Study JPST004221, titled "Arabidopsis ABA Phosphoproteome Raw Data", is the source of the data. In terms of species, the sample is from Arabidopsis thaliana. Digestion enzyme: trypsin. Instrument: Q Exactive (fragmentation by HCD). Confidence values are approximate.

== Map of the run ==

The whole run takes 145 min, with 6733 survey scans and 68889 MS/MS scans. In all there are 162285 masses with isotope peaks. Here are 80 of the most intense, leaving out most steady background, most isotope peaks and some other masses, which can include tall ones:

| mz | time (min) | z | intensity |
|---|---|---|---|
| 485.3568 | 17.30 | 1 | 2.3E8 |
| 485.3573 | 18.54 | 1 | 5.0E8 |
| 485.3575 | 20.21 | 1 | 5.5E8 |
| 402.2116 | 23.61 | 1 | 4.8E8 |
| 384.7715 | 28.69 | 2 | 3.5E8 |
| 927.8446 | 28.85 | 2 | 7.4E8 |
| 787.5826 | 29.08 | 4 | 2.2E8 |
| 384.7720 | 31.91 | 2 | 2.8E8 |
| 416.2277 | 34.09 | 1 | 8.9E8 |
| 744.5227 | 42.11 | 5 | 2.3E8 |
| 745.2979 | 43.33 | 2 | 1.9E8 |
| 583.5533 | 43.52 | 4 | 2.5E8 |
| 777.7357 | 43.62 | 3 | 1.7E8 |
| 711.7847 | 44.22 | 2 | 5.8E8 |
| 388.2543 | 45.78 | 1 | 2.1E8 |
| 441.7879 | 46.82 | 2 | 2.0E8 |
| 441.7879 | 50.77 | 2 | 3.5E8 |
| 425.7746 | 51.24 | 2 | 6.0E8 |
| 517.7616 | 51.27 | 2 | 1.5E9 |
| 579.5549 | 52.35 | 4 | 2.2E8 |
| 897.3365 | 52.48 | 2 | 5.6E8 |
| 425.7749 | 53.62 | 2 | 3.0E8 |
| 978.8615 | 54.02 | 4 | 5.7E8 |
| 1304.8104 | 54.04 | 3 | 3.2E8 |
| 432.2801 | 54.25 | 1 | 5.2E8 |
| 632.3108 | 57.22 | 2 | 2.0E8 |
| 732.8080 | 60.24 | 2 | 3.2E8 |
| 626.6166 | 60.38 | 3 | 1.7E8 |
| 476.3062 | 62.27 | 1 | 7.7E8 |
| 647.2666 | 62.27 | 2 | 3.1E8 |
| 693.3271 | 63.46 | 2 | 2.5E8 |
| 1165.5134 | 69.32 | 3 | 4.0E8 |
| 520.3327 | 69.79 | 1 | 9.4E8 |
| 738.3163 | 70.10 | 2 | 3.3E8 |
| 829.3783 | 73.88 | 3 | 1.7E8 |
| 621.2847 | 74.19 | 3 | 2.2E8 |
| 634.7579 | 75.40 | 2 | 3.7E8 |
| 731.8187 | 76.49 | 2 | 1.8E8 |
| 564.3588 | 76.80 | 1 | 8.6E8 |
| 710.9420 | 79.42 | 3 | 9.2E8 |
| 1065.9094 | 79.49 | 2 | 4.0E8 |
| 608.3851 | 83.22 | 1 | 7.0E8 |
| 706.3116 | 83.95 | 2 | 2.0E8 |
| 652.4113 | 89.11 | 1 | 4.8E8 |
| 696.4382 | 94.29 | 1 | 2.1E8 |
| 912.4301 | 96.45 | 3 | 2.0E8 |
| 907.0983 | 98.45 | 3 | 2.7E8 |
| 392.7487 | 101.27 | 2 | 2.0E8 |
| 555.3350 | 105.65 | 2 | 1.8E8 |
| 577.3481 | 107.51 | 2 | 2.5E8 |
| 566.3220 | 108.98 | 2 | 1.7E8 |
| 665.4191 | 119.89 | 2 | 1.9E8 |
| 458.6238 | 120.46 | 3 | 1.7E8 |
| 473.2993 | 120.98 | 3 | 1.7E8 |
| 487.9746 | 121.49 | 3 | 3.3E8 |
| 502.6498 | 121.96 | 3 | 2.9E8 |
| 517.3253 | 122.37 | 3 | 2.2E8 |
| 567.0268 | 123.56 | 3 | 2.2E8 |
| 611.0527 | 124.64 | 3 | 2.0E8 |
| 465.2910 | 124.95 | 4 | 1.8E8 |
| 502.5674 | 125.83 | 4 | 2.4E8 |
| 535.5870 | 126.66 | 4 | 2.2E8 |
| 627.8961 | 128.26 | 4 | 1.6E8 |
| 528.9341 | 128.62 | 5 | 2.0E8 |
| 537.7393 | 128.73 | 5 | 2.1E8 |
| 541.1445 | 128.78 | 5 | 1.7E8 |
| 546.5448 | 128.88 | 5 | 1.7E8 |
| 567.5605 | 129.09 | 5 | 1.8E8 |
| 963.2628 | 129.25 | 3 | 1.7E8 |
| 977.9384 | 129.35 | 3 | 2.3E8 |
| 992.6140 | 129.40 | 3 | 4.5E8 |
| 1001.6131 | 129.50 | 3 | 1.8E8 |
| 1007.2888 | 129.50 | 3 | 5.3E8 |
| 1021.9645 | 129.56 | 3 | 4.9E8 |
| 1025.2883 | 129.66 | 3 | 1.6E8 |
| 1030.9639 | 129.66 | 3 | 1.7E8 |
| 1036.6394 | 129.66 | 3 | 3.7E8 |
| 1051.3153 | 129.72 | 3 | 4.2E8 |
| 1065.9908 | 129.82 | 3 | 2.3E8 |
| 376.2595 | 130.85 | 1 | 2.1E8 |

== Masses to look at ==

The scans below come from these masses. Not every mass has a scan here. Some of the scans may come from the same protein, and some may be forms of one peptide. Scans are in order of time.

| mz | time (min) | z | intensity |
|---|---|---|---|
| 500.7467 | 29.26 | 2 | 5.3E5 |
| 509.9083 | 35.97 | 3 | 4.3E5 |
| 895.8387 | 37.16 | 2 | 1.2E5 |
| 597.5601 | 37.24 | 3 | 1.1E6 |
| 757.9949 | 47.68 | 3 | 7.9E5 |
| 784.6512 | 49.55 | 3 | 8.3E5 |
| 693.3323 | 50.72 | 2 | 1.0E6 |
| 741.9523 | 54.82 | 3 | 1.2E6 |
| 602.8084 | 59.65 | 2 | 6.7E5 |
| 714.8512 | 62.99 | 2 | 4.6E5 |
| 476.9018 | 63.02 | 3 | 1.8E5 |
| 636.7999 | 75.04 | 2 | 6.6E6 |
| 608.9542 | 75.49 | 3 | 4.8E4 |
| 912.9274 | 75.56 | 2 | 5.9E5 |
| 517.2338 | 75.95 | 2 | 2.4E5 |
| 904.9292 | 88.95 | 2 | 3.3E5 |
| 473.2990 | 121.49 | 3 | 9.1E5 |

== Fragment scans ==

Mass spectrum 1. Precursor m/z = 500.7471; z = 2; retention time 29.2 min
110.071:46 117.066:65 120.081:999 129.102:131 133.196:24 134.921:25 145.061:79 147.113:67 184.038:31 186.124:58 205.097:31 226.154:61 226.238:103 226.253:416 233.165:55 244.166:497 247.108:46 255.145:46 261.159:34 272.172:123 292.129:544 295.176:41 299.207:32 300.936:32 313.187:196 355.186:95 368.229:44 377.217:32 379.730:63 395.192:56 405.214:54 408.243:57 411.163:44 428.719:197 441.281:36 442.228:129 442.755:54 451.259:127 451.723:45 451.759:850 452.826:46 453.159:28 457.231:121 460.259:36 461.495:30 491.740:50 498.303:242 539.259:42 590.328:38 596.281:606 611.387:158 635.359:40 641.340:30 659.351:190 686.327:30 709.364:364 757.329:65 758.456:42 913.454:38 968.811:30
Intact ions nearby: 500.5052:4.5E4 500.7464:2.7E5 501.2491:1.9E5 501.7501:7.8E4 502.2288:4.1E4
Possible identities:
1) SGFLGKS(ph)PK (confidence 0.99)
From: Mechanosensitive ion channel protein 5 (MSL5, Q9LH74)
Fragment annotation: 147.113 y1, 244.166 y2, 411.163 y3, 539.259 y4, 596.281 y5, 709.364 y6, 355.186 y6 2+, 428.719 y7 2+, 913.454 y8, 457.231 y8 2+, 145.061 b2, 292.129 b3, 405.214 b4, 590.328 b6, 757.329 b7, 129.102 y1-H2O, 226.154 y2-H2O, 313.187 y3-H3PO4, 441.281 y4-H3PO4, 498.303 y5-H3PO4, 611.387 y6-H3PO4, 758.456 y7-H3PO4, 379.730 y7-H3PO4 2+, 408.243 y8-H3PO4 2+, 659.351 b7-H3PO4, 117.066 a2, 377.217 a4, 451.759 prec-H3PO4 2+, 491.740 prec-H2O 2+, 186.124 internal GK, 205.097 internal GF, 233.165 internal FL-CO, 261.159 internal FL, 299.207 internal LGK, 120.081 imm F

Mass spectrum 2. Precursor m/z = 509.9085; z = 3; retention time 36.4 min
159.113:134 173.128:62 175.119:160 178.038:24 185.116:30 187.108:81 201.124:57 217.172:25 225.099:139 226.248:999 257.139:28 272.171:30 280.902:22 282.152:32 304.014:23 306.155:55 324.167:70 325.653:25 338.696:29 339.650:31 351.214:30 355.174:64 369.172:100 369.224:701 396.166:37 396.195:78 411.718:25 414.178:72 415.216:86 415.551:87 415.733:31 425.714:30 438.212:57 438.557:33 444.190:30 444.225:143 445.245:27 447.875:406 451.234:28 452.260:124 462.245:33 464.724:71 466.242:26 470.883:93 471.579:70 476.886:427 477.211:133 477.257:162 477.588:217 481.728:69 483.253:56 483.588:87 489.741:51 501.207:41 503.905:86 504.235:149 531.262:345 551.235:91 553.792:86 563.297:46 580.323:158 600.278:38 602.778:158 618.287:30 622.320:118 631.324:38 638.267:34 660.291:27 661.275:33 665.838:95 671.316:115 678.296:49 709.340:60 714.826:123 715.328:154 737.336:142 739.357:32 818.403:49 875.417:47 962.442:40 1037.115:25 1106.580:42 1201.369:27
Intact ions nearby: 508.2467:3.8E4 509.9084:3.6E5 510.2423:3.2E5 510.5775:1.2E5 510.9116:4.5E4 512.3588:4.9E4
Possible identities:
1) VSHFEHIQT(ph)PPR (confidence 0.99)
From: Vascular-related unknown protein 1 (VUP1, Q9LSZ3)
Fragment annotation: 175.119 y1, 272.171 y2, 369.224 y3, 185.116 y3 2+, 678.296 y5, 339.650 y5 2+, 396.195 y6 2+, 464.724 y7 2+, 602.778 y9 2+, 671.316 y10 2+, 447.875 y10 3+, 714.826 y11 2+, 476.886 y11 3+, 187.108 b2, 324.167 b3, 600.278 b5, 737.336 b6, 369.172 b6 2+, 425.714 b7 2+, 489.741 b8 2+, 351.214 y3-H2O, 452.260 y4-H3PO4, 580.323 y5-H3PO4, 660.291 y5-H2O, 661.275 y5-NH3, 415.733 y7-H3PO4 2+, 1106.580 y9-H3PO4, 553.792 y9-H3PO4 2+, 622.320 y10-H3PO4 2+, 665.838 y11-H3PO4 2+, 306.155 b3-H2O, 531.262 b9-H3PO4 2+, 159.113 a2, 709.340 a6, 503.905 prec-H2O 3+, 504.235 prec-NH3 3+, 225.099 internal SH, 396.166 internal HFE-H2O, 414.178 internal HFE, 501.207 internal SHFE, 551.235 internal HFEH, 715.328 y11 2+ isotope

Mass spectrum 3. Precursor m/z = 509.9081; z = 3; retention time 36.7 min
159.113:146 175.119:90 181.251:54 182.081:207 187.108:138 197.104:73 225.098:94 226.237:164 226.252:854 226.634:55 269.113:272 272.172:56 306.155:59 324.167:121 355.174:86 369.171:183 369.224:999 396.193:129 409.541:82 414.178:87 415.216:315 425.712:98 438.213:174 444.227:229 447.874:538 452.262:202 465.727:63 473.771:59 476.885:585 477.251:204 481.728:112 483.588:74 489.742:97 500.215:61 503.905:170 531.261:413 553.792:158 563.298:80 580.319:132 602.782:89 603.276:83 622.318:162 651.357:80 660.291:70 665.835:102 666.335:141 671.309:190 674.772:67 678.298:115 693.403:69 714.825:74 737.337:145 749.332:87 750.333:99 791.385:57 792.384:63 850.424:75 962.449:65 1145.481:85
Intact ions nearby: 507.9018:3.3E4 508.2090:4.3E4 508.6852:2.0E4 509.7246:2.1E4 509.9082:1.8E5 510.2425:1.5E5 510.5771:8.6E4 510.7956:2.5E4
Same precursor as scan 2 and at about the same time. Recurring here: that scan's y3, y5, y6 2+, y9 2+, y10 2+, y10 3+, y11 2+ and y11 3+.
Possible identities:
1) VSHFEHIQT(ph)PPR (confidence 0.99)
From: Vascular-related unknown protein 1 (VUP1, Q9LSZ3)
Fragment annotation: 175.119 y1, 272.172 y2, 369.224 y3, 678.298 y5, 791.385 y6, 396.193 y6 2+, 602.782 y9 2+, 671.309 y10 2+, 447.874 y10 3+, 714.825 y11 2+, 476.885 y11 3+, 187.108 b2, 324.167 b3, 737.337 b6, 369.171 b6 2+, 850.424 b7, 425.712 b7 2+, 489.742 b8 2+, 452.262 y4-H3PO4, 226.634 y4-H3PO4 2+, 580.319 y5-H3PO4, 660.291 y5-H2O, 693.403 y6-H3PO4, 553.792 y9-H3PO4 2+, 622.318 y10-H3PO4 2+, 665.835 y11-H3PO4 2+, 306.155 b3-H2O, 531.261 b9-H3PO4 2+, 159.113 a2, 477.251 prec-H3PO4 3+, 503.905 prec-H2O 3+, 197.104 internal SH-CO, 225.098 internal SH, 414.178 internal HFE, 666.335 y11-H3PO4 2+ isotope

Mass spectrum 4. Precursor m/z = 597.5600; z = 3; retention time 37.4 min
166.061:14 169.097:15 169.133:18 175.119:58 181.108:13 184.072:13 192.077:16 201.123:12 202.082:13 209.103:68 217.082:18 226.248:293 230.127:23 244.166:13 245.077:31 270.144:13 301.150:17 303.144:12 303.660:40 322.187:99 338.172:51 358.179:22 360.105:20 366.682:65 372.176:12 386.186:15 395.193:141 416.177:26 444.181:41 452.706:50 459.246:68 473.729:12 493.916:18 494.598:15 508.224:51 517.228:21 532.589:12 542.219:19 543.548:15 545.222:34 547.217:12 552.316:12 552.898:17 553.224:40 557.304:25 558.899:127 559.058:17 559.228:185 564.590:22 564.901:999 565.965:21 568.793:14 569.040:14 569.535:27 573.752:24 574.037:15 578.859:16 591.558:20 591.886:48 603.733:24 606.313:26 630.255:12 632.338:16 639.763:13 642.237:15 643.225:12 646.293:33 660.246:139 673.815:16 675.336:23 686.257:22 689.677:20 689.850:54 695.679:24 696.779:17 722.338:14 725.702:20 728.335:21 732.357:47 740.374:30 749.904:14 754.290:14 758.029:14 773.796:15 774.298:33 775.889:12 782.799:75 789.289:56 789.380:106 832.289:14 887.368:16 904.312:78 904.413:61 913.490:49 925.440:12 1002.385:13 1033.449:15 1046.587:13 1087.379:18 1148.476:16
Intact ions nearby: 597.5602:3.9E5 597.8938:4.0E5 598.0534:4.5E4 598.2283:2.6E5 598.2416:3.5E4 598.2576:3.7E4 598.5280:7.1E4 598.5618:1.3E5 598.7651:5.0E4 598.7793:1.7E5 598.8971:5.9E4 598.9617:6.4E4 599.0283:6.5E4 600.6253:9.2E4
Possible identities:
1) KGDDEDEDGGS(ph)FHFR (confidence 0.99)
From: Mechanosensitive ion channel protein 5 (MSL5, Q9LH74)
Fragment annotation: 175.119 y1, 322.187 y2, 459.246 y3, 230.127 y3 2+, 606.313 y4, 303.660 y4 2+, 444.181 y7 2+, 1002.385 y8, 301.150 b3, 416.177 b4, 545.222 b5, 660.246 b6, 789.289 b7, 904.312 b8, 675.336 y5-H3PO4, 338.172 y5-H3PO4 2+, 732.357 y6-H3PO4, 366.682 y6-H3PO4 2+, 789.380 y7-H3PO4, 395.193 y7-H3PO4 2+, 904.413 y8-H3PO4, 452.706 y8-H3PO4 2+, 1033.449 y9-H3PO4, 517.228 y9-H3PO4 2+, 1148.476 y10-H3PO4, 696.779 y12-H3PO4 2+, 754.290 y13-H3PO4 2+, 782.799 y14-H3PO4 2+, 169.097 b2-NH3, 642.237 b6-H2O, 643.225 b6-NH3, 1087.379 b11-H3PO4, 686.257 b13-H3PO4 2+, 564.901 prec-H3PO4 3+, 591.558 prec-H2O 3+, 591.886 prec-NH3 3+, 217.082 internal DE-CO, 245.077 internal DE, 360.105 internal DDE

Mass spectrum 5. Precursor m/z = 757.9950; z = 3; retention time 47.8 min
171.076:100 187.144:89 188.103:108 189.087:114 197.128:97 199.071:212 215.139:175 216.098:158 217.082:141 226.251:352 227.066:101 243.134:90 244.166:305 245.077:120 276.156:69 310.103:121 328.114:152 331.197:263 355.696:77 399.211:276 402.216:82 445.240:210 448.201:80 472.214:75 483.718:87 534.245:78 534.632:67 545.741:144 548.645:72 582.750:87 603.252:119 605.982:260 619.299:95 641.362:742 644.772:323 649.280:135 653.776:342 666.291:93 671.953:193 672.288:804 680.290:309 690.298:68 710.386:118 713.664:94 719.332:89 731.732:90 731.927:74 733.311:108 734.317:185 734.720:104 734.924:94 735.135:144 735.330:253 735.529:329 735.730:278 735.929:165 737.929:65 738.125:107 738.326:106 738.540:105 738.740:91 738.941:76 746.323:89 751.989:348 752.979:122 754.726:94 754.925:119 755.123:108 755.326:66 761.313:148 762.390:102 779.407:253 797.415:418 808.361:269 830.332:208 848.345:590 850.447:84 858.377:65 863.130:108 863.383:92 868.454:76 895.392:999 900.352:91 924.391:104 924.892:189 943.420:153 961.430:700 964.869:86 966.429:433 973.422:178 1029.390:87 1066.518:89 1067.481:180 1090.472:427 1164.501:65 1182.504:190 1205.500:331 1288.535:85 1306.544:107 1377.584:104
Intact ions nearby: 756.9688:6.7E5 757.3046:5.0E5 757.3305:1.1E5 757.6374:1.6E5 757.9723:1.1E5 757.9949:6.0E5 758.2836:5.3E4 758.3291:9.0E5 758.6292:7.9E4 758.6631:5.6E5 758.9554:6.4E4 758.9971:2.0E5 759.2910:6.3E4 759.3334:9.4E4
Possible identities:
1) KIC(cam)EDDSLEDTASS(ph)PVNSPK (confidence 0.99)
From: Vascular-related unknown protein 1 (VUP1, Q9LSZ3)
Fragment annotation: 244.166 y2, 331.197 y3, 445.240 y4, 641.362 y6, 808.361 y7, 895.392 y8, 448.201 y8 2+, 966.429 y9, 483.718 y9 2+, 1067.481 y10, 534.245 y10 2+, 1182.504 y11, 402.216 b3, 761.313 b6, 848.345 b7, 961.430 b8, 1090.472 b9, 545.741 b9 2+, 1205.500 b10, 603.252 b10 2+, 1306.544 b11, 653.776 b11 2+, 1377.584 b12, 710.386 y7-H3PO4, 355.696 y7-H3PO4 2+, 797.415 y8-H3PO4, 399.211 y8-H3PO4 2+, 868.454 y9-H3PO4, 1164.501 y11-H2O, 582.750 y11-H2O 2+, 830.332 b7-H2O, 943.420 b8-H2O, 472.214 b8-H2O 2+, 1288.535 b11-H2O, 644.772 b11-H2O 2+, 680.290 b12-H2O 2+, 751.989 prec-H2O 3+, 189.087 internal DT-CO, 197.128 internal PV, 199.071 internal DT-H2O, 215.139 internal LE-CO, 217.082 internal DT, 227.066 internal ED-H2O, 243.134 internal LE, 245.077 internal ED

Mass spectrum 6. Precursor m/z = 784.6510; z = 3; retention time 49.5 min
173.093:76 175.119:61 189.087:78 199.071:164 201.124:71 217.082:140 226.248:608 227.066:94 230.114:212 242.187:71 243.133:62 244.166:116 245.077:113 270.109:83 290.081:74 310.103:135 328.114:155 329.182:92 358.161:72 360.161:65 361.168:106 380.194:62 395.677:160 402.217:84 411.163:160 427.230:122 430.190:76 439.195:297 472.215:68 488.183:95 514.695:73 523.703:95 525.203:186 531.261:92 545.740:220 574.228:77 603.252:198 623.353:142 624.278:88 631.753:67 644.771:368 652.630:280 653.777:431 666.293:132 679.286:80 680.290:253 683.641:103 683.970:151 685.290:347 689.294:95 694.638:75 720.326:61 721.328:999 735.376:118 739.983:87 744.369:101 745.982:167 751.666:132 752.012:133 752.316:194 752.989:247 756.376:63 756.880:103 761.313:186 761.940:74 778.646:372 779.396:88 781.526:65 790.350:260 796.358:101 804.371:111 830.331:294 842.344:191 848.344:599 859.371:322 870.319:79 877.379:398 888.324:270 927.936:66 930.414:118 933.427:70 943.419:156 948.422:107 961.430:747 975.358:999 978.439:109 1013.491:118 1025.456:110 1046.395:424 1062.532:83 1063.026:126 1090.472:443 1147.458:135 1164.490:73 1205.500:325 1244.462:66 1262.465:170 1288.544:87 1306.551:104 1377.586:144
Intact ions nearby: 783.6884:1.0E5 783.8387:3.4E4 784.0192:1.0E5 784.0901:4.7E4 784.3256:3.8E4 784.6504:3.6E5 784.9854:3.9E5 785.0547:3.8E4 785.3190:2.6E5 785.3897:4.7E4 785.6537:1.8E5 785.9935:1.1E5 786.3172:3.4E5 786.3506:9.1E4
Compared with scan 5, this peptide measures about 79.97 Da heavier. The peaks in common include that scan's b9, b9 2+, b10, b10 2+, b11, b11 2+, b12 and y2. Moved by the same mass: scan 5's y3 to 411.163, y4 to 525.203, y6 to 721.328, y7 to 888.324, y8 to 975.358.
Possible identities:
1) KIC(cam)EDDSLEDTASS(ph)PVNS(ph)PK (confidence 0.99)
From: Vascular-related unknown protein 1 (VUP1, Q9LSZ3)
Fragment annotation: 244.166 y2, 411.163 y3, 525.203 y4, 624.278 y5, 721.328 y6, 361.168 y6 2+, 888.324 y7, 975.358 y8, 488.183 y8 2+, 1046.395 y9, 523.703 y9 2+, 574.228 y10 2+, 1262.465 y11, 242.187 b2, 402.217 b3, 531.261 b4, 761.313 b6, 848.344 b7, 961.430 b8, 1090.472 b9, 545.740 b9 2+, 1205.500 b10, 603.252 b10 2+, 1306.551 b11, 653.777 b11 2+, 1377.586 b12, 689.294 b12 2+, 427.230 y4-H3PO4, 623.353 y6-H3PO4, 790.350 y7-H3PO4, 870.319 y7-H2O, 395.677 y7-H3PO4 2+, 877.379 y8-H3PO4, 439.195 y8-H3PO4 2+, 948.422 y9-H3PO4, 514.695 y9-H2O 2+, 1164.490 y11-H3PO4, 1244.462 y11-H2O, 830.331 b7-H2O, 943.419 b8-H2O, 472.215 b8-H2O 2+, 1288.544 b11-H2O, 644.771 b11-H2O 2+, 680.290 b12-H2O 2+, 778.646 prec-H2O 3+, 173.093 internal TA, 189.087 internal DT-CO, 199.071 internal DT-H2O, 201.124 internal SL, 217.082 internal DT, 227.066 internal ED-H2O, 243.133 internal LE, 245.077 internal ED, 290.081 internal C(cam)E, 358.161 internal LED

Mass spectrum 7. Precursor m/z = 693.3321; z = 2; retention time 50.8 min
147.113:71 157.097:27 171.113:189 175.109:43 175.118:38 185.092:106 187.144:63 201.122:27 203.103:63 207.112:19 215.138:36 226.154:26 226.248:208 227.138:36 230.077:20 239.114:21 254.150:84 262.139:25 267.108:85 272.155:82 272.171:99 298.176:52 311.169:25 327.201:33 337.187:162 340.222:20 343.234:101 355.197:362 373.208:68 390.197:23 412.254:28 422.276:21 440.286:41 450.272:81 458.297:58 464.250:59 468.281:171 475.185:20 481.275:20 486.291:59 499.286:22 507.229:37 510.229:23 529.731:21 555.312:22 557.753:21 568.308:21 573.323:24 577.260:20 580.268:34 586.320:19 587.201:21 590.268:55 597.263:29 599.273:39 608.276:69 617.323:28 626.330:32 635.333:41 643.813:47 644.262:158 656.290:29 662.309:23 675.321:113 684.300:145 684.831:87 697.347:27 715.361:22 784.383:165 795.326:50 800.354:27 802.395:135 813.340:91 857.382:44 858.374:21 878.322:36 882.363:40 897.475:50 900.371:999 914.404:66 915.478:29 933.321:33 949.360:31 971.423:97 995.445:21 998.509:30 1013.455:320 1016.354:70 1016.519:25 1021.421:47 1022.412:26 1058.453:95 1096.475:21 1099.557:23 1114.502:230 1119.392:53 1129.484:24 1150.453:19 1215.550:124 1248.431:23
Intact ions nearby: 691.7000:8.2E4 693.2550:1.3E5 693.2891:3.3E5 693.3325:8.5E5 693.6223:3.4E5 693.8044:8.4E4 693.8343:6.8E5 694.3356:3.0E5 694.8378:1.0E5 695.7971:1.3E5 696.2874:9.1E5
Possible identities:
1) GLTTISESSS(ph)PVK (confidence 0.98)
From: Mechanosensitive ion channel protein 5 (MSL5, Q9LH74)
Fragment annotation: 147.113 y1, 343.234 y3, 510.229 y4, 597.263 y5, 684.300 y6, 813.340 y7, 900.371 y8, 1013.455 y9, 507.229 y9 2+, 1114.502 y10, 557.753 y10 2+, 1215.550 y11, 608.276 y11 2+, 171.113 b2, 373.208 b4, 486.291 b5, 573.323 b6, 412.254 y4-H3PO4, 499.286 y5-H3PO4, 586.320 y6-H3PO4, 715.361 y7-H3PO4, 795.326 y7-H2O, 802.395 y8-H3PO4, 882.363 y8-H2O, 915.478 y9-H3PO4, 995.445 y9-H2O, 1016.519 y10-H3PO4, 599.273 y11-H2O 2+, 254.150 b3-H2O, 355.197 b4-H2O, 468.281 b5-H2O, 555.312 b6-H2O, 458.297 a5, 175.109 internal TT-CO, 185.092 internal TT-H2O, 187.144 internal LT-CO, 201.122 internal IS, 203.103 internal TT, 215.138 internal LT

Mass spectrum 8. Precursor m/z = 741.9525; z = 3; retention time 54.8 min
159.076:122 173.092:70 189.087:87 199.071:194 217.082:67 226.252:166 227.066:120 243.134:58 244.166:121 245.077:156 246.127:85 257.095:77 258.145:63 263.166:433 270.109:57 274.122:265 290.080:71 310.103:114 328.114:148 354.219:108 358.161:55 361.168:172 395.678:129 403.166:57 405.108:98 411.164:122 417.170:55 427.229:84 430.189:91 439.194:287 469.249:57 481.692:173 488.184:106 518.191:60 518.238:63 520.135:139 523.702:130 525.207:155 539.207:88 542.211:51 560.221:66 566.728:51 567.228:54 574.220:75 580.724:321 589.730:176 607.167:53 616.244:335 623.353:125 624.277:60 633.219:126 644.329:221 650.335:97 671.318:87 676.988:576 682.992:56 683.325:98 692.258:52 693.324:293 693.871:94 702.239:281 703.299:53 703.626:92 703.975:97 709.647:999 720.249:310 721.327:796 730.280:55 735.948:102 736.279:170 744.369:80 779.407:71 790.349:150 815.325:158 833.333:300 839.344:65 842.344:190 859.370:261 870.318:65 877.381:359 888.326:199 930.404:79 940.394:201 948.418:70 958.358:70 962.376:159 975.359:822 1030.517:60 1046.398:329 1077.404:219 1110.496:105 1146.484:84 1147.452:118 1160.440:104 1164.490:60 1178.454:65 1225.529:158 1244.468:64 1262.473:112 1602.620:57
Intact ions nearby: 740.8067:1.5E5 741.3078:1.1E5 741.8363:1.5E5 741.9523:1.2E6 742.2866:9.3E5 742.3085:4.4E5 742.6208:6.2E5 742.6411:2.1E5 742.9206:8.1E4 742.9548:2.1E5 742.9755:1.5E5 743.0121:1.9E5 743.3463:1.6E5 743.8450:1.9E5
Against scan 6, this peptide measures about 128.10 Da lighter. Recurring here: scan 6's y6 2+, y7, y8, y8 2+, y9, y9 2+, y10 2+ and y11. Shifted by that mass: scan 6's b3 to 274.122 (b2 here), b4 to 403.166 (b3 here), b6 to 633.219 (b5 here), b7 to 720.249 (b6 here), b8 to 833.333 (b7 here).
Possible identities:
1) IC(cam)EDDSLEDTASS(ph)PVNS(ph)PK (confidence 0.99)
From: Vascular-related unknown protein 1 (VUP1, Q9LSZ3)
Fragment annotation: 244.166 y2, 411.164 y3, 525.207 y4, 624.277 y5, 721.327 y6, 361.168 y6 2+, 888.326 y7, 975.359 y8, 488.184 y8 2+, 1046.398 y9, 523.702 y9 2+, 1147.452 y10, 574.220 y10 2+, 1262.473 y11, 274.122 b2, 403.166 b3, 518.191 b4, 633.219 b5, 720.249 b6, 833.333 b7, 962.376 b8, 1077.404 b9, 1178.454 b10, 427.229 y4-H3PO4, 623.353 y6-H3PO4, 790.349 y7-H3PO4, 870.318 y7-H2O, 395.678 y7-H3PO4 2+, 877.381 y8-H3PO4, 439.194 y8-H3PO4 2+, 948.418 y9-H3PO4, 1164.490 y11-H3PO4, 1244.468 y11-H2O, 702.239 b6-H2O, 815.325 b7-H2O, 1160.440 b10-H2O, 246.127 a2, 692.258 a6, 735.948 prec-H2O 3+, 736.279 prec-NH3 3+, 159.076 internal AS, 173.092 internal TA, 189.087 internal DT-CO, 199.071 internal DT-H2O, 217.082 internal DT, 227.066 internal ED-H2O, 243.134 internal LE, 245.077 internal ED, 290.080 internal C(cam)E, 358.161 internal LED, 405.108 internal C(cam)ED, 520.135 internal C(cam)EDD

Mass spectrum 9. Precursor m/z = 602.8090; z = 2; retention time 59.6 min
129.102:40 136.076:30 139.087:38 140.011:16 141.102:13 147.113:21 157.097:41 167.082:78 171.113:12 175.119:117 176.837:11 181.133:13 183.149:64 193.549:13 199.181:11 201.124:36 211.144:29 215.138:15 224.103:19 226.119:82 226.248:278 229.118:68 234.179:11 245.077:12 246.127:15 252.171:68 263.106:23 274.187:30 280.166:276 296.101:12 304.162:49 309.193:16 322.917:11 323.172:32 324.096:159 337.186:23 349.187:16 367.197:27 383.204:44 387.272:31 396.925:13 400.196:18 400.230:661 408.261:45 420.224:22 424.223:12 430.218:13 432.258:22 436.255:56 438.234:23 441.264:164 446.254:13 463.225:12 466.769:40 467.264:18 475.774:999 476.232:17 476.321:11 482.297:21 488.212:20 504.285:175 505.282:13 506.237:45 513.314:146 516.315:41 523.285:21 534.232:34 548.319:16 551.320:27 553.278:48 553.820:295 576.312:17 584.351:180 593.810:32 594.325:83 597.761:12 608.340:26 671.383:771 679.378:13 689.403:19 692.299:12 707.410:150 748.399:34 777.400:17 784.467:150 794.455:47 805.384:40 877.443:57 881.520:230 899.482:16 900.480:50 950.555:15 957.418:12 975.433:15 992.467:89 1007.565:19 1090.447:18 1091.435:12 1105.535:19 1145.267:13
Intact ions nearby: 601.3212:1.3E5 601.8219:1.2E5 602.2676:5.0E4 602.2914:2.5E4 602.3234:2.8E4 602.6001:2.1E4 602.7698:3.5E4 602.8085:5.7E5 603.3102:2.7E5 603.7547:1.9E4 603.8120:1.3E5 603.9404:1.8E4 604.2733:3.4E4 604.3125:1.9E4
Possible identities:
1) VGS(ph)PISAIPQR (confidence 0.99)
From: hypothetical protein (At5g50180, A0A178UKR9)
Fragment annotation: 175.119 y1, 400.230 y3, 513.314 y4, 584.351 y5, 671.383 y6, 784.467 y7, 881.520 y8, 441.264 y8 2+, 1105.535 y10, 553.278 y10 2+, 157.097 b2, 324.096 b3, 534.232 b5, 692.299 b7, 805.384 b8, 383.204 y3-NH3, 432.258 y8-H2O 2+, 475.774 y9-H3PO4 2+, 1007.565 y10-H3PO4, 504.285 y10-H3PO4 2+, 139.087 b2-H2O, 226.119 b3-H3PO4, 323.172 b4-H3PO4, 436.255 b5-H3PO4, 523.285 b6-H3PO4, 594.325 b7-H3PO4, 707.410 b8-H3PO4, 129.102 a2, 296.101 a3, 506.237 a5, 553.820 prec-H3PO4 2+, 183.149 internal PI-CO, 201.124 internal IS, 211.144 internal PI, 482.297 internal PISAI

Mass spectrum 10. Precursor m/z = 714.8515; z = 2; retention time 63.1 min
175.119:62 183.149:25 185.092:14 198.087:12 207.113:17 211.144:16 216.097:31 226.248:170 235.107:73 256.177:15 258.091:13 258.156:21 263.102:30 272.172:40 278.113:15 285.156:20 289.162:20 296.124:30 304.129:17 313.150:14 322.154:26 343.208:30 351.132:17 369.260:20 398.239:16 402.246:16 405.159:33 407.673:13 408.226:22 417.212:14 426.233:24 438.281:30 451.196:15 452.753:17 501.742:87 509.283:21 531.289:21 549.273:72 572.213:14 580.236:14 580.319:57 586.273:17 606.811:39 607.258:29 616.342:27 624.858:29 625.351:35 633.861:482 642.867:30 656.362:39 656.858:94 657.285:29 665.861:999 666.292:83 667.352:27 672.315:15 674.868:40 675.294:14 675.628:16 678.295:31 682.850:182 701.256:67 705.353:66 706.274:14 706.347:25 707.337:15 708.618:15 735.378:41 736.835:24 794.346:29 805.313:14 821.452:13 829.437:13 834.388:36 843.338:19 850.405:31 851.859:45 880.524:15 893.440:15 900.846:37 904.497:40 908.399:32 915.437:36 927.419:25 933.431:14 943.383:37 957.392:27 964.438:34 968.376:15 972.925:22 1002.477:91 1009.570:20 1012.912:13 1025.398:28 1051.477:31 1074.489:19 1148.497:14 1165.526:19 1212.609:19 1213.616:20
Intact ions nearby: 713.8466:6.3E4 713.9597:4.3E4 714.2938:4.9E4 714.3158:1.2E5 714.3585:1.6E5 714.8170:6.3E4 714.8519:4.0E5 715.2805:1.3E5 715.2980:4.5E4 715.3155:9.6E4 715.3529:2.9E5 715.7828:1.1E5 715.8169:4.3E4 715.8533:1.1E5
Possible identities:
1) RVIS(ph)TLVEEM(ox)R (confidence 0.98)
From: Calmodulin calcium-dependent NAD kinase (NADKC, Q0WUY1)
Fragment annotation: 175.119 y1, 322.154 y2, 451.196 y3, 580.236 y4, 893.440 y7, 256.177 b2, 369.260 b3, 258.156 y2-CH4SO, 829.437 y7-CH4SO, 438.281 b4-H3PO4, 880.524 b8-H3PO4, 1009.570 b9-H3PO4, 665.861 prec-H3PO4 2+, 682.850 prec-CH4SO 2+

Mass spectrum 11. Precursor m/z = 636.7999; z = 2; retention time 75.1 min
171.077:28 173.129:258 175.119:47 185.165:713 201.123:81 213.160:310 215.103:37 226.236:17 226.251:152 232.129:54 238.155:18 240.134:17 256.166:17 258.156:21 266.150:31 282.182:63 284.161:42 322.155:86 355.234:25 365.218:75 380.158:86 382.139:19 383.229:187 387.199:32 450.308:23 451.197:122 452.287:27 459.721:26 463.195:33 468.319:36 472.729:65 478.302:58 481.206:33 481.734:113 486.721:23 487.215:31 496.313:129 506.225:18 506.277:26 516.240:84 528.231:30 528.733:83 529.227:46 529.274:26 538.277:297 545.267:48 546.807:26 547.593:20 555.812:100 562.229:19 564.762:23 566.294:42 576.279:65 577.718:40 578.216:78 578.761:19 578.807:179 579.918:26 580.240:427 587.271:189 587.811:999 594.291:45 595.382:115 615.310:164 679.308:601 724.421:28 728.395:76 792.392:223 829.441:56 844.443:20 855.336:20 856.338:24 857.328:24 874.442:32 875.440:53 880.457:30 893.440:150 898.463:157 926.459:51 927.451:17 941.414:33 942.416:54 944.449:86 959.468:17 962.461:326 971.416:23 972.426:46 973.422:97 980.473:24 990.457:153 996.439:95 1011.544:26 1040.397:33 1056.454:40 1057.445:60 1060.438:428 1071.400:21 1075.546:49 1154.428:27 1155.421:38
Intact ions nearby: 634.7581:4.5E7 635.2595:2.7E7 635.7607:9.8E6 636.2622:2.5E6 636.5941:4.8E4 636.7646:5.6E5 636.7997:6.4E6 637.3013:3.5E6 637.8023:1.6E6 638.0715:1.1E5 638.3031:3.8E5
Against scan 10, the neutral mass is about 156.10 Da lighter. Shared peaks include that scan's y1, y2, y3, y4 and y7. Shifted by that mass: that scan's b3 to 213.160 (b2 here).
Possible identities:
1) VIS(ph)TLVEEM(ox)R (confidence 0.99)
From: Calmodulin calcium-dependent NAD kinase (NADKC, Q0WUY1)
Fragment annotation: 175.119 y1, 322.155 y2, 451.197 y3, 580.240 y4, 679.308 y5, 792.392 y6, 893.440 y7, 1060.438 y8, 213.160 b2, 380.158 b3, 481.206 b4, 594.291 b5, 258.156 y2-CH4SO, 387.199 y3-CH4SO, 516.240 y4-CH4SO, 562.229 y4-H2O, 615.310 y5-CH4SO, 728.395 y6-CH4SO, 829.441 y7-CH4SO, 962.461 y8-H3PO4, 996.439 y8-CH4SO, 481.734 y8-H3PO4 2+, 1075.546 y9-H3PO4, 538.277 y9-H3PO4 2+, 282.182 b3-H3PO4, 383.229 b4-H3PO4, 463.195 b4-H2O, 496.313 b5-H3PO4, 576.279 b5-H2O, 595.382 b6-H3PO4, 724.421 b7-H3PO4, 185.165 a2, 566.294 a5, 587.811 prec-H3PO4 2+, 382.139 internal IS(ph)T

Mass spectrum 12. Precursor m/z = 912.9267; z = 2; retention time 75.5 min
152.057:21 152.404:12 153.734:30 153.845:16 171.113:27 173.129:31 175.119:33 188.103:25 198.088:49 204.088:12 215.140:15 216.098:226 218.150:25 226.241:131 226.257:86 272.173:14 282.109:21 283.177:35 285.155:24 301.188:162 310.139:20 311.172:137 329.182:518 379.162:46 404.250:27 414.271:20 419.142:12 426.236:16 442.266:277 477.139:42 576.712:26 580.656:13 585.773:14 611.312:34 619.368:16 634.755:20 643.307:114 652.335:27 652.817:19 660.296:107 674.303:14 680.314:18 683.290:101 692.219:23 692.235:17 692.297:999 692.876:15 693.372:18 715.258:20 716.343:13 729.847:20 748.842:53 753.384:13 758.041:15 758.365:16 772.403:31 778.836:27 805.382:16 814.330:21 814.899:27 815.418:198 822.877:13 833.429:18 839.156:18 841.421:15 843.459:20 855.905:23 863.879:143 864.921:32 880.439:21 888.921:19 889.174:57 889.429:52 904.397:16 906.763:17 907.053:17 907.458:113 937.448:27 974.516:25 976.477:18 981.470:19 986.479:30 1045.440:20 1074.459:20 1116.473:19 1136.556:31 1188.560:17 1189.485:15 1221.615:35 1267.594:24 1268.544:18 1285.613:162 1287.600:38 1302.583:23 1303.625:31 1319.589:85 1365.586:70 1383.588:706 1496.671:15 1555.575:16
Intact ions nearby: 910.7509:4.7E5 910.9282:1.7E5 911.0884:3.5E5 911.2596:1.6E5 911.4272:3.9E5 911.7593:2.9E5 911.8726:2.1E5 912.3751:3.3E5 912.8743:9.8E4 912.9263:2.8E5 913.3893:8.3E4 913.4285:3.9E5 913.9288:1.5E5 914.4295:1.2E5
Possible identities:
1) NTLLPPDS(ph)PGTSSLM(ox)AK (confidence 0.99)
From: hypothetical protein (At5g50180, A0A178UKR9)
Fragment annotation: 218.150 y2, 652.335 y6, 753.384 y7, 907.458 y9, 1074.459 y10, 1189.485 y11, 1383.588 y13, 692.297 y13 2+, 1496.671 y14, 748.842 y14 2+, 805.382 y15 2+, 855.905 y16 2+, 216.098 b2, 329.182 b3, 442.266 b4, 843.459 y9-CH4SO, 976.477 y10-H3PO4, 1188.560 y12-H3PO4, 1285.613 y13-H3PO4, 1319.589 y13-CH4SO, 1365.586 y13-H2O, 643.307 y13-H3PO4 2+, 660.296 y13-CH4SO 2+, 683.290 y13-H2O 2+, 198.088 b2-H2O, 311.172 b3-H2O, 188.103 a2, 301.188 a3, 414.271 a4, 215.140 internal TL, 310.139 internal PPD, 477.139 internal PPDS(ph)

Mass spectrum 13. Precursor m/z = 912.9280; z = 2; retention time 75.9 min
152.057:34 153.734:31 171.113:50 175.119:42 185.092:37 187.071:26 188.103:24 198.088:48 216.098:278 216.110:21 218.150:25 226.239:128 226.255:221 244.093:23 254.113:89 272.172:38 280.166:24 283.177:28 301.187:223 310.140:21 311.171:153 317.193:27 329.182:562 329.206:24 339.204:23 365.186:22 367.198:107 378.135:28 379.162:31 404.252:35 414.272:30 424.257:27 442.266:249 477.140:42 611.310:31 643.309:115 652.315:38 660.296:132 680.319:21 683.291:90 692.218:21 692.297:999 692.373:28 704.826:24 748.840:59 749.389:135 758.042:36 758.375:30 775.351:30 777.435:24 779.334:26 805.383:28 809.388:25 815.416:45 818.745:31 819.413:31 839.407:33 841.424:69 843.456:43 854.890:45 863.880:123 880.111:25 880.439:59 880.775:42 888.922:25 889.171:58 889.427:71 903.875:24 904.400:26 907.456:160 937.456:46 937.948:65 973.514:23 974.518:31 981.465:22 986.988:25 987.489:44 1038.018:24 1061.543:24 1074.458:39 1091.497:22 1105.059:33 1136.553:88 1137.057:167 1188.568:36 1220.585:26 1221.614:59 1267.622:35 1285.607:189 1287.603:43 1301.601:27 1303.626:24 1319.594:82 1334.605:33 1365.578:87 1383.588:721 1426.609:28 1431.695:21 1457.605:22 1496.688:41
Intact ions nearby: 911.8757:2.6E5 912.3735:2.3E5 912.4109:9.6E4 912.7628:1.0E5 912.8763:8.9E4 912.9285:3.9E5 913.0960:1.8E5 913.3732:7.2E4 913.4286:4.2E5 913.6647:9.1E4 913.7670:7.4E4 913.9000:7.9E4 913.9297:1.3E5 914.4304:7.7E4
Same precursor as scan 12 and at about the same time. Recurring here: scan 12's b4, y2, y9, y10, y13, y13 2+, y14 2+ and y15 2+.
Possible identities:
1) NTLLPPDS(ph)PGTSSLM(ox)AK (confidence 0.98)
From: hypothetical protein (At5g50180, A0A178UKR9)
Fragment annotation: 218.150 y2, 365.186 y3, 907.456 y9, 1074.458 y10, 1383.588 y13, 692.297 y13 2+, 748.840 y14 2+, 805.383 y15 2+, 216.098 b2, 329.182 b3, 442.266 b4, 843.456 y9-CH4SO, 1091.497 y11-H3PO4, 1188.568 y12-H3PO4, 1285.607 y13-H3PO4, 1319.594 y13-CH4SO, 1365.578 y13-H2O, 643.309 y13-H3PO4 2+, 660.296 y13-CH4SO 2+, 683.291 y13-H2O 2+, 198.088 b2-H2O, 311.171 b3-H2O, 424.257 b4-H2O, 188.103 a2, 301.187 a3, 414.272 a4, 310.140 internal PPD, 477.140 internal PPDS(ph)

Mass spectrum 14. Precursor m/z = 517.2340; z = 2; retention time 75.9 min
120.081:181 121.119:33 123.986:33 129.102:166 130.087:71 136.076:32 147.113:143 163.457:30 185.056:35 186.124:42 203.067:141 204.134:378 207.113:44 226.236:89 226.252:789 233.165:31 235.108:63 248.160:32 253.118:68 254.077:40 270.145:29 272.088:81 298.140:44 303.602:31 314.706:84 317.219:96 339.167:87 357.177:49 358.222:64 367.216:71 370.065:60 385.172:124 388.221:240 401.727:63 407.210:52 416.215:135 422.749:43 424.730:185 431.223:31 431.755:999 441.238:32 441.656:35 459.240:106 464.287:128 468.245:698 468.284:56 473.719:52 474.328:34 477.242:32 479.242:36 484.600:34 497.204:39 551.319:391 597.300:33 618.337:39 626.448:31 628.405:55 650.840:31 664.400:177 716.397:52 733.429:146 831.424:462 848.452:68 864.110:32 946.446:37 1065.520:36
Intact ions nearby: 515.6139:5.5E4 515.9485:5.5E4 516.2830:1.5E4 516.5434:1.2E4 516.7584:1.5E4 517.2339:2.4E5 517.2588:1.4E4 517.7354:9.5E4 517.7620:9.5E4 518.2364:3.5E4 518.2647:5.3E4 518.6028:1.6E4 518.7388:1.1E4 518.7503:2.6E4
Possible identities:
1) SS(ph)VESFLGK (confidence 0.98)
From: Diacylglycerol kinase 6 (DGK6, F4JKI3)
Fragment annotation: 147.113 y1, 204.134 y2, 317.219 y3, 464.287 y4, 551.319 y5, 473.719 y8 2+, 129.102 y1-H2O, 130.087 y1-NH3, 186.124 y2-H2O, 848.452 y8-H3PO4, 424.730 y8-H3PO4 2+, 385.172 b4-H3PO4, 468.245 prec-H3PO4 2+, 120.081 imm F

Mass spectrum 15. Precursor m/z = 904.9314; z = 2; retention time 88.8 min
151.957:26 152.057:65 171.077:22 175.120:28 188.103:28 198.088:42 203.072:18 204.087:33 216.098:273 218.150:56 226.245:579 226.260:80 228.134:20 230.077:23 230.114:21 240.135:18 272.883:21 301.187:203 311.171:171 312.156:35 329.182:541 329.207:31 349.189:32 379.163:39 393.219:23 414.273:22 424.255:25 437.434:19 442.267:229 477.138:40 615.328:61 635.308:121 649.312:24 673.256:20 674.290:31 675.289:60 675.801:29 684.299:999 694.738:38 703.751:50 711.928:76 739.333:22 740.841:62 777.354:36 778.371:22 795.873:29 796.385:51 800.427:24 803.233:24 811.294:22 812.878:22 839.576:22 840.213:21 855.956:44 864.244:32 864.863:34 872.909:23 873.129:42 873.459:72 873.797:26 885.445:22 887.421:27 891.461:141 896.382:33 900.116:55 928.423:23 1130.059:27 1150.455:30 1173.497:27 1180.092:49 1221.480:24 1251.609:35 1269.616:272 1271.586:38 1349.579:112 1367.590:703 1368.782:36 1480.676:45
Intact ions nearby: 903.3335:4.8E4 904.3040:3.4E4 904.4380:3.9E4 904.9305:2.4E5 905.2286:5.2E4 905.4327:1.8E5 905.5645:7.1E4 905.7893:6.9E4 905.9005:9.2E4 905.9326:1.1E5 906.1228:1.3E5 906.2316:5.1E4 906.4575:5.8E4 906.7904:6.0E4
Relative to scan 12, the neutral mass is about 15.99 Da lighter. Shared peaks include scan 12's b2, b3, b4 and y2. Moved by the same mass, divided by the ion's charge: that scan's y9 to 891.461, y13 to 1367.590, y13 2+ to 684.299, y14 to 1480.676, y14 2+ to 740.841.
Possible identities:
1) NTLLPPDS(ph)PGTSSLMAK (confidence 0.90)
From: hypothetical protein (At5g50180, A0A178UKR9)
Fragment annotation: 218.150 y2, 349.189 y3, 891.461 y9, 1367.590 y13, 684.299 y13 2+, 1480.676 y14, 740.841 y14 2+, 216.098 b2, 329.182 b3, 442.267 b4, 1269.616 y13-H3PO4, 1349.579 y13-H2O, 635.308 y13-H3PO4 2+, 675.289 y13-H2O 2+, 198.088 b2-H2O, 311.171 b3-H2O, 312.156 b3-NH3, 424.255 b4-H2O, 188.103 a2, 301.187 a3, 414.273 a4, 477.138 internal PPDS(ph)

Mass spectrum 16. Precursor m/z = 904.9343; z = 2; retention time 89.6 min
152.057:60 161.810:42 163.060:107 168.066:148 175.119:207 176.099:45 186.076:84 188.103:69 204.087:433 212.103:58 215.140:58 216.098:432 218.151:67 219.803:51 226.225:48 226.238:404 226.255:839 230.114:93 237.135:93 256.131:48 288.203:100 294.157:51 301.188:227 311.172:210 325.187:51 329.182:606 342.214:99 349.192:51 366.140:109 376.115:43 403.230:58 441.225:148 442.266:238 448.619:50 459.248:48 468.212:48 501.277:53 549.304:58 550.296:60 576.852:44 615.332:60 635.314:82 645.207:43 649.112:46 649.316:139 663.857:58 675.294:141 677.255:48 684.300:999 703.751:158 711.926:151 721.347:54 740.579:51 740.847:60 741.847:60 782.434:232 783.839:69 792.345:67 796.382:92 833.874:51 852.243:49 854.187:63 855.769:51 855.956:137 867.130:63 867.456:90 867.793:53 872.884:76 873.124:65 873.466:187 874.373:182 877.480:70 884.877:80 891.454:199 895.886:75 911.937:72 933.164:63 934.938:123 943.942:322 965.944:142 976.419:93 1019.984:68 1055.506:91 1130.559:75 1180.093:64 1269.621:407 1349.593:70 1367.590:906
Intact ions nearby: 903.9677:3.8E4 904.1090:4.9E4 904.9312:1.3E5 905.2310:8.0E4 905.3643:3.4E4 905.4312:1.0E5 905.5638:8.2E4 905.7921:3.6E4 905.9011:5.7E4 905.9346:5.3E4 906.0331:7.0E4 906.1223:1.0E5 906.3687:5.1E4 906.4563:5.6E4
The same precursor as scan 15. The peaks in common include that scan's b3, b4, y2, y3, y9, y13, y13 2+ and y14 2+.
Possible identities:
1) NTLLPPDS(ph)PGTSSLMAK (confidence 0.80)
From: hypothetical protein (At5g50180, A0A178UKR9), if the peptide is right
Fragment annotation: 218.151 y2, 349.192 y3, 549.304 y5, 891.454 y9, 1367.590 y13, 684.300 y13 2+, 740.847 y14 2+, 216.098 b2, 329.182 b3, 442.266 b4, 1269.621 y13-H3PO4, 1349.593 y13-H2O, 635.314 y13-H3PO4 2+, 675.294 y13-H2O 2+, 311.172 b3-H2O, 188.103 a2, 301.188 a3, 215.140 internal TL, 256.131 internal PGT

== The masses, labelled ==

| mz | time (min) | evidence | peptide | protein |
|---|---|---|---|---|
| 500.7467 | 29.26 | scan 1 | SGFLGKS(ph)PK | MSL5 |
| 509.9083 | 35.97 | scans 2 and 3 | VSHFEHIQT(ph)PPR | VUP1 |
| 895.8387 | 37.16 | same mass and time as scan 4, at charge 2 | KGDDEDEDGGS(ph)FHFR | MSL5 |
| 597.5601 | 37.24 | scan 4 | KGDDEDEDGGS(ph)FHFR | MSL5 |
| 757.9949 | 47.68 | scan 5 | KIC(cam)EDDSLEDTASS(ph)PVNSPK | VUP1 |
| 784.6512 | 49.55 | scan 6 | KIC(cam)EDDSLEDTASS(ph)PVNS(ph)PK | VUP1 |
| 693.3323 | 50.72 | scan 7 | GLTTISESSS(ph)PVK | MSL5 |
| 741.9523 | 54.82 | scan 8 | IC(cam)EDDSLEDTASS(ph)PVNS(ph)PK | VUP1 |
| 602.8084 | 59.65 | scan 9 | VGS(ph)PISAIPQR | hypothetical protein (A0A178UKR9) |
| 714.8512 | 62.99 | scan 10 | RVIS(ph)TLVEEM(ox)R | NADKC |
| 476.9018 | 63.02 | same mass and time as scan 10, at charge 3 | RVIS(ph)TLVEEM(ox)R | NADKC |
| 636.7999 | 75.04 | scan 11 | VIS(ph)TLVEEM(ox)R | NADKC |
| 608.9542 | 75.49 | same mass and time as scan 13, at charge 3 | NTLLPPDS(ph)PGTSSLM(ox)AK | hypothetical protein (A0A178UKR9) |
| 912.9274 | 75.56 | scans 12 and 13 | NTLLPPDS(ph)PGTSSLM(ox)AK | hypothetical protein (A0A178UKR9) |
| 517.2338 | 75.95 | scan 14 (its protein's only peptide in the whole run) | SS(ph)VESFLGK | DGK6 (rests on one peptide) |
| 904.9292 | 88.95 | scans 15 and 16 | NTLLPPDS(ph)PGTSSLMAK | hypothetical protein (A0A178UKR9) |
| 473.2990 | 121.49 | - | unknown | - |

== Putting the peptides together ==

- Scans 1, 4 and 7: 3 peptides of Mechanosensitive ion channel protein 5 (MSL5, Q9LH74). These scans cover residues 57-71, 134-146 and 225-233 of its 881 residues.
- Scans 2, 3, 5, 6 and 8: 3 peptides of Vascular-related unknown protein 1 (VUP1, Q9LSZ3). These scans cover residues 107-138 of its 211 residues.
- Scans 9, 12, 13 and 15: 2 peptides of hypothetical protein (At5g50180, A0A178UKR9). These scans cover residues 287-297 and 303-319 of its 346 residues. Scan 16 may belong here too.
- Scans 10 and 11: 2 peptides of Calmodulin calcium-dependent NAD kinase (NADKC, Q0WUY1). These scans cover residues 196-206 of its 534 residues.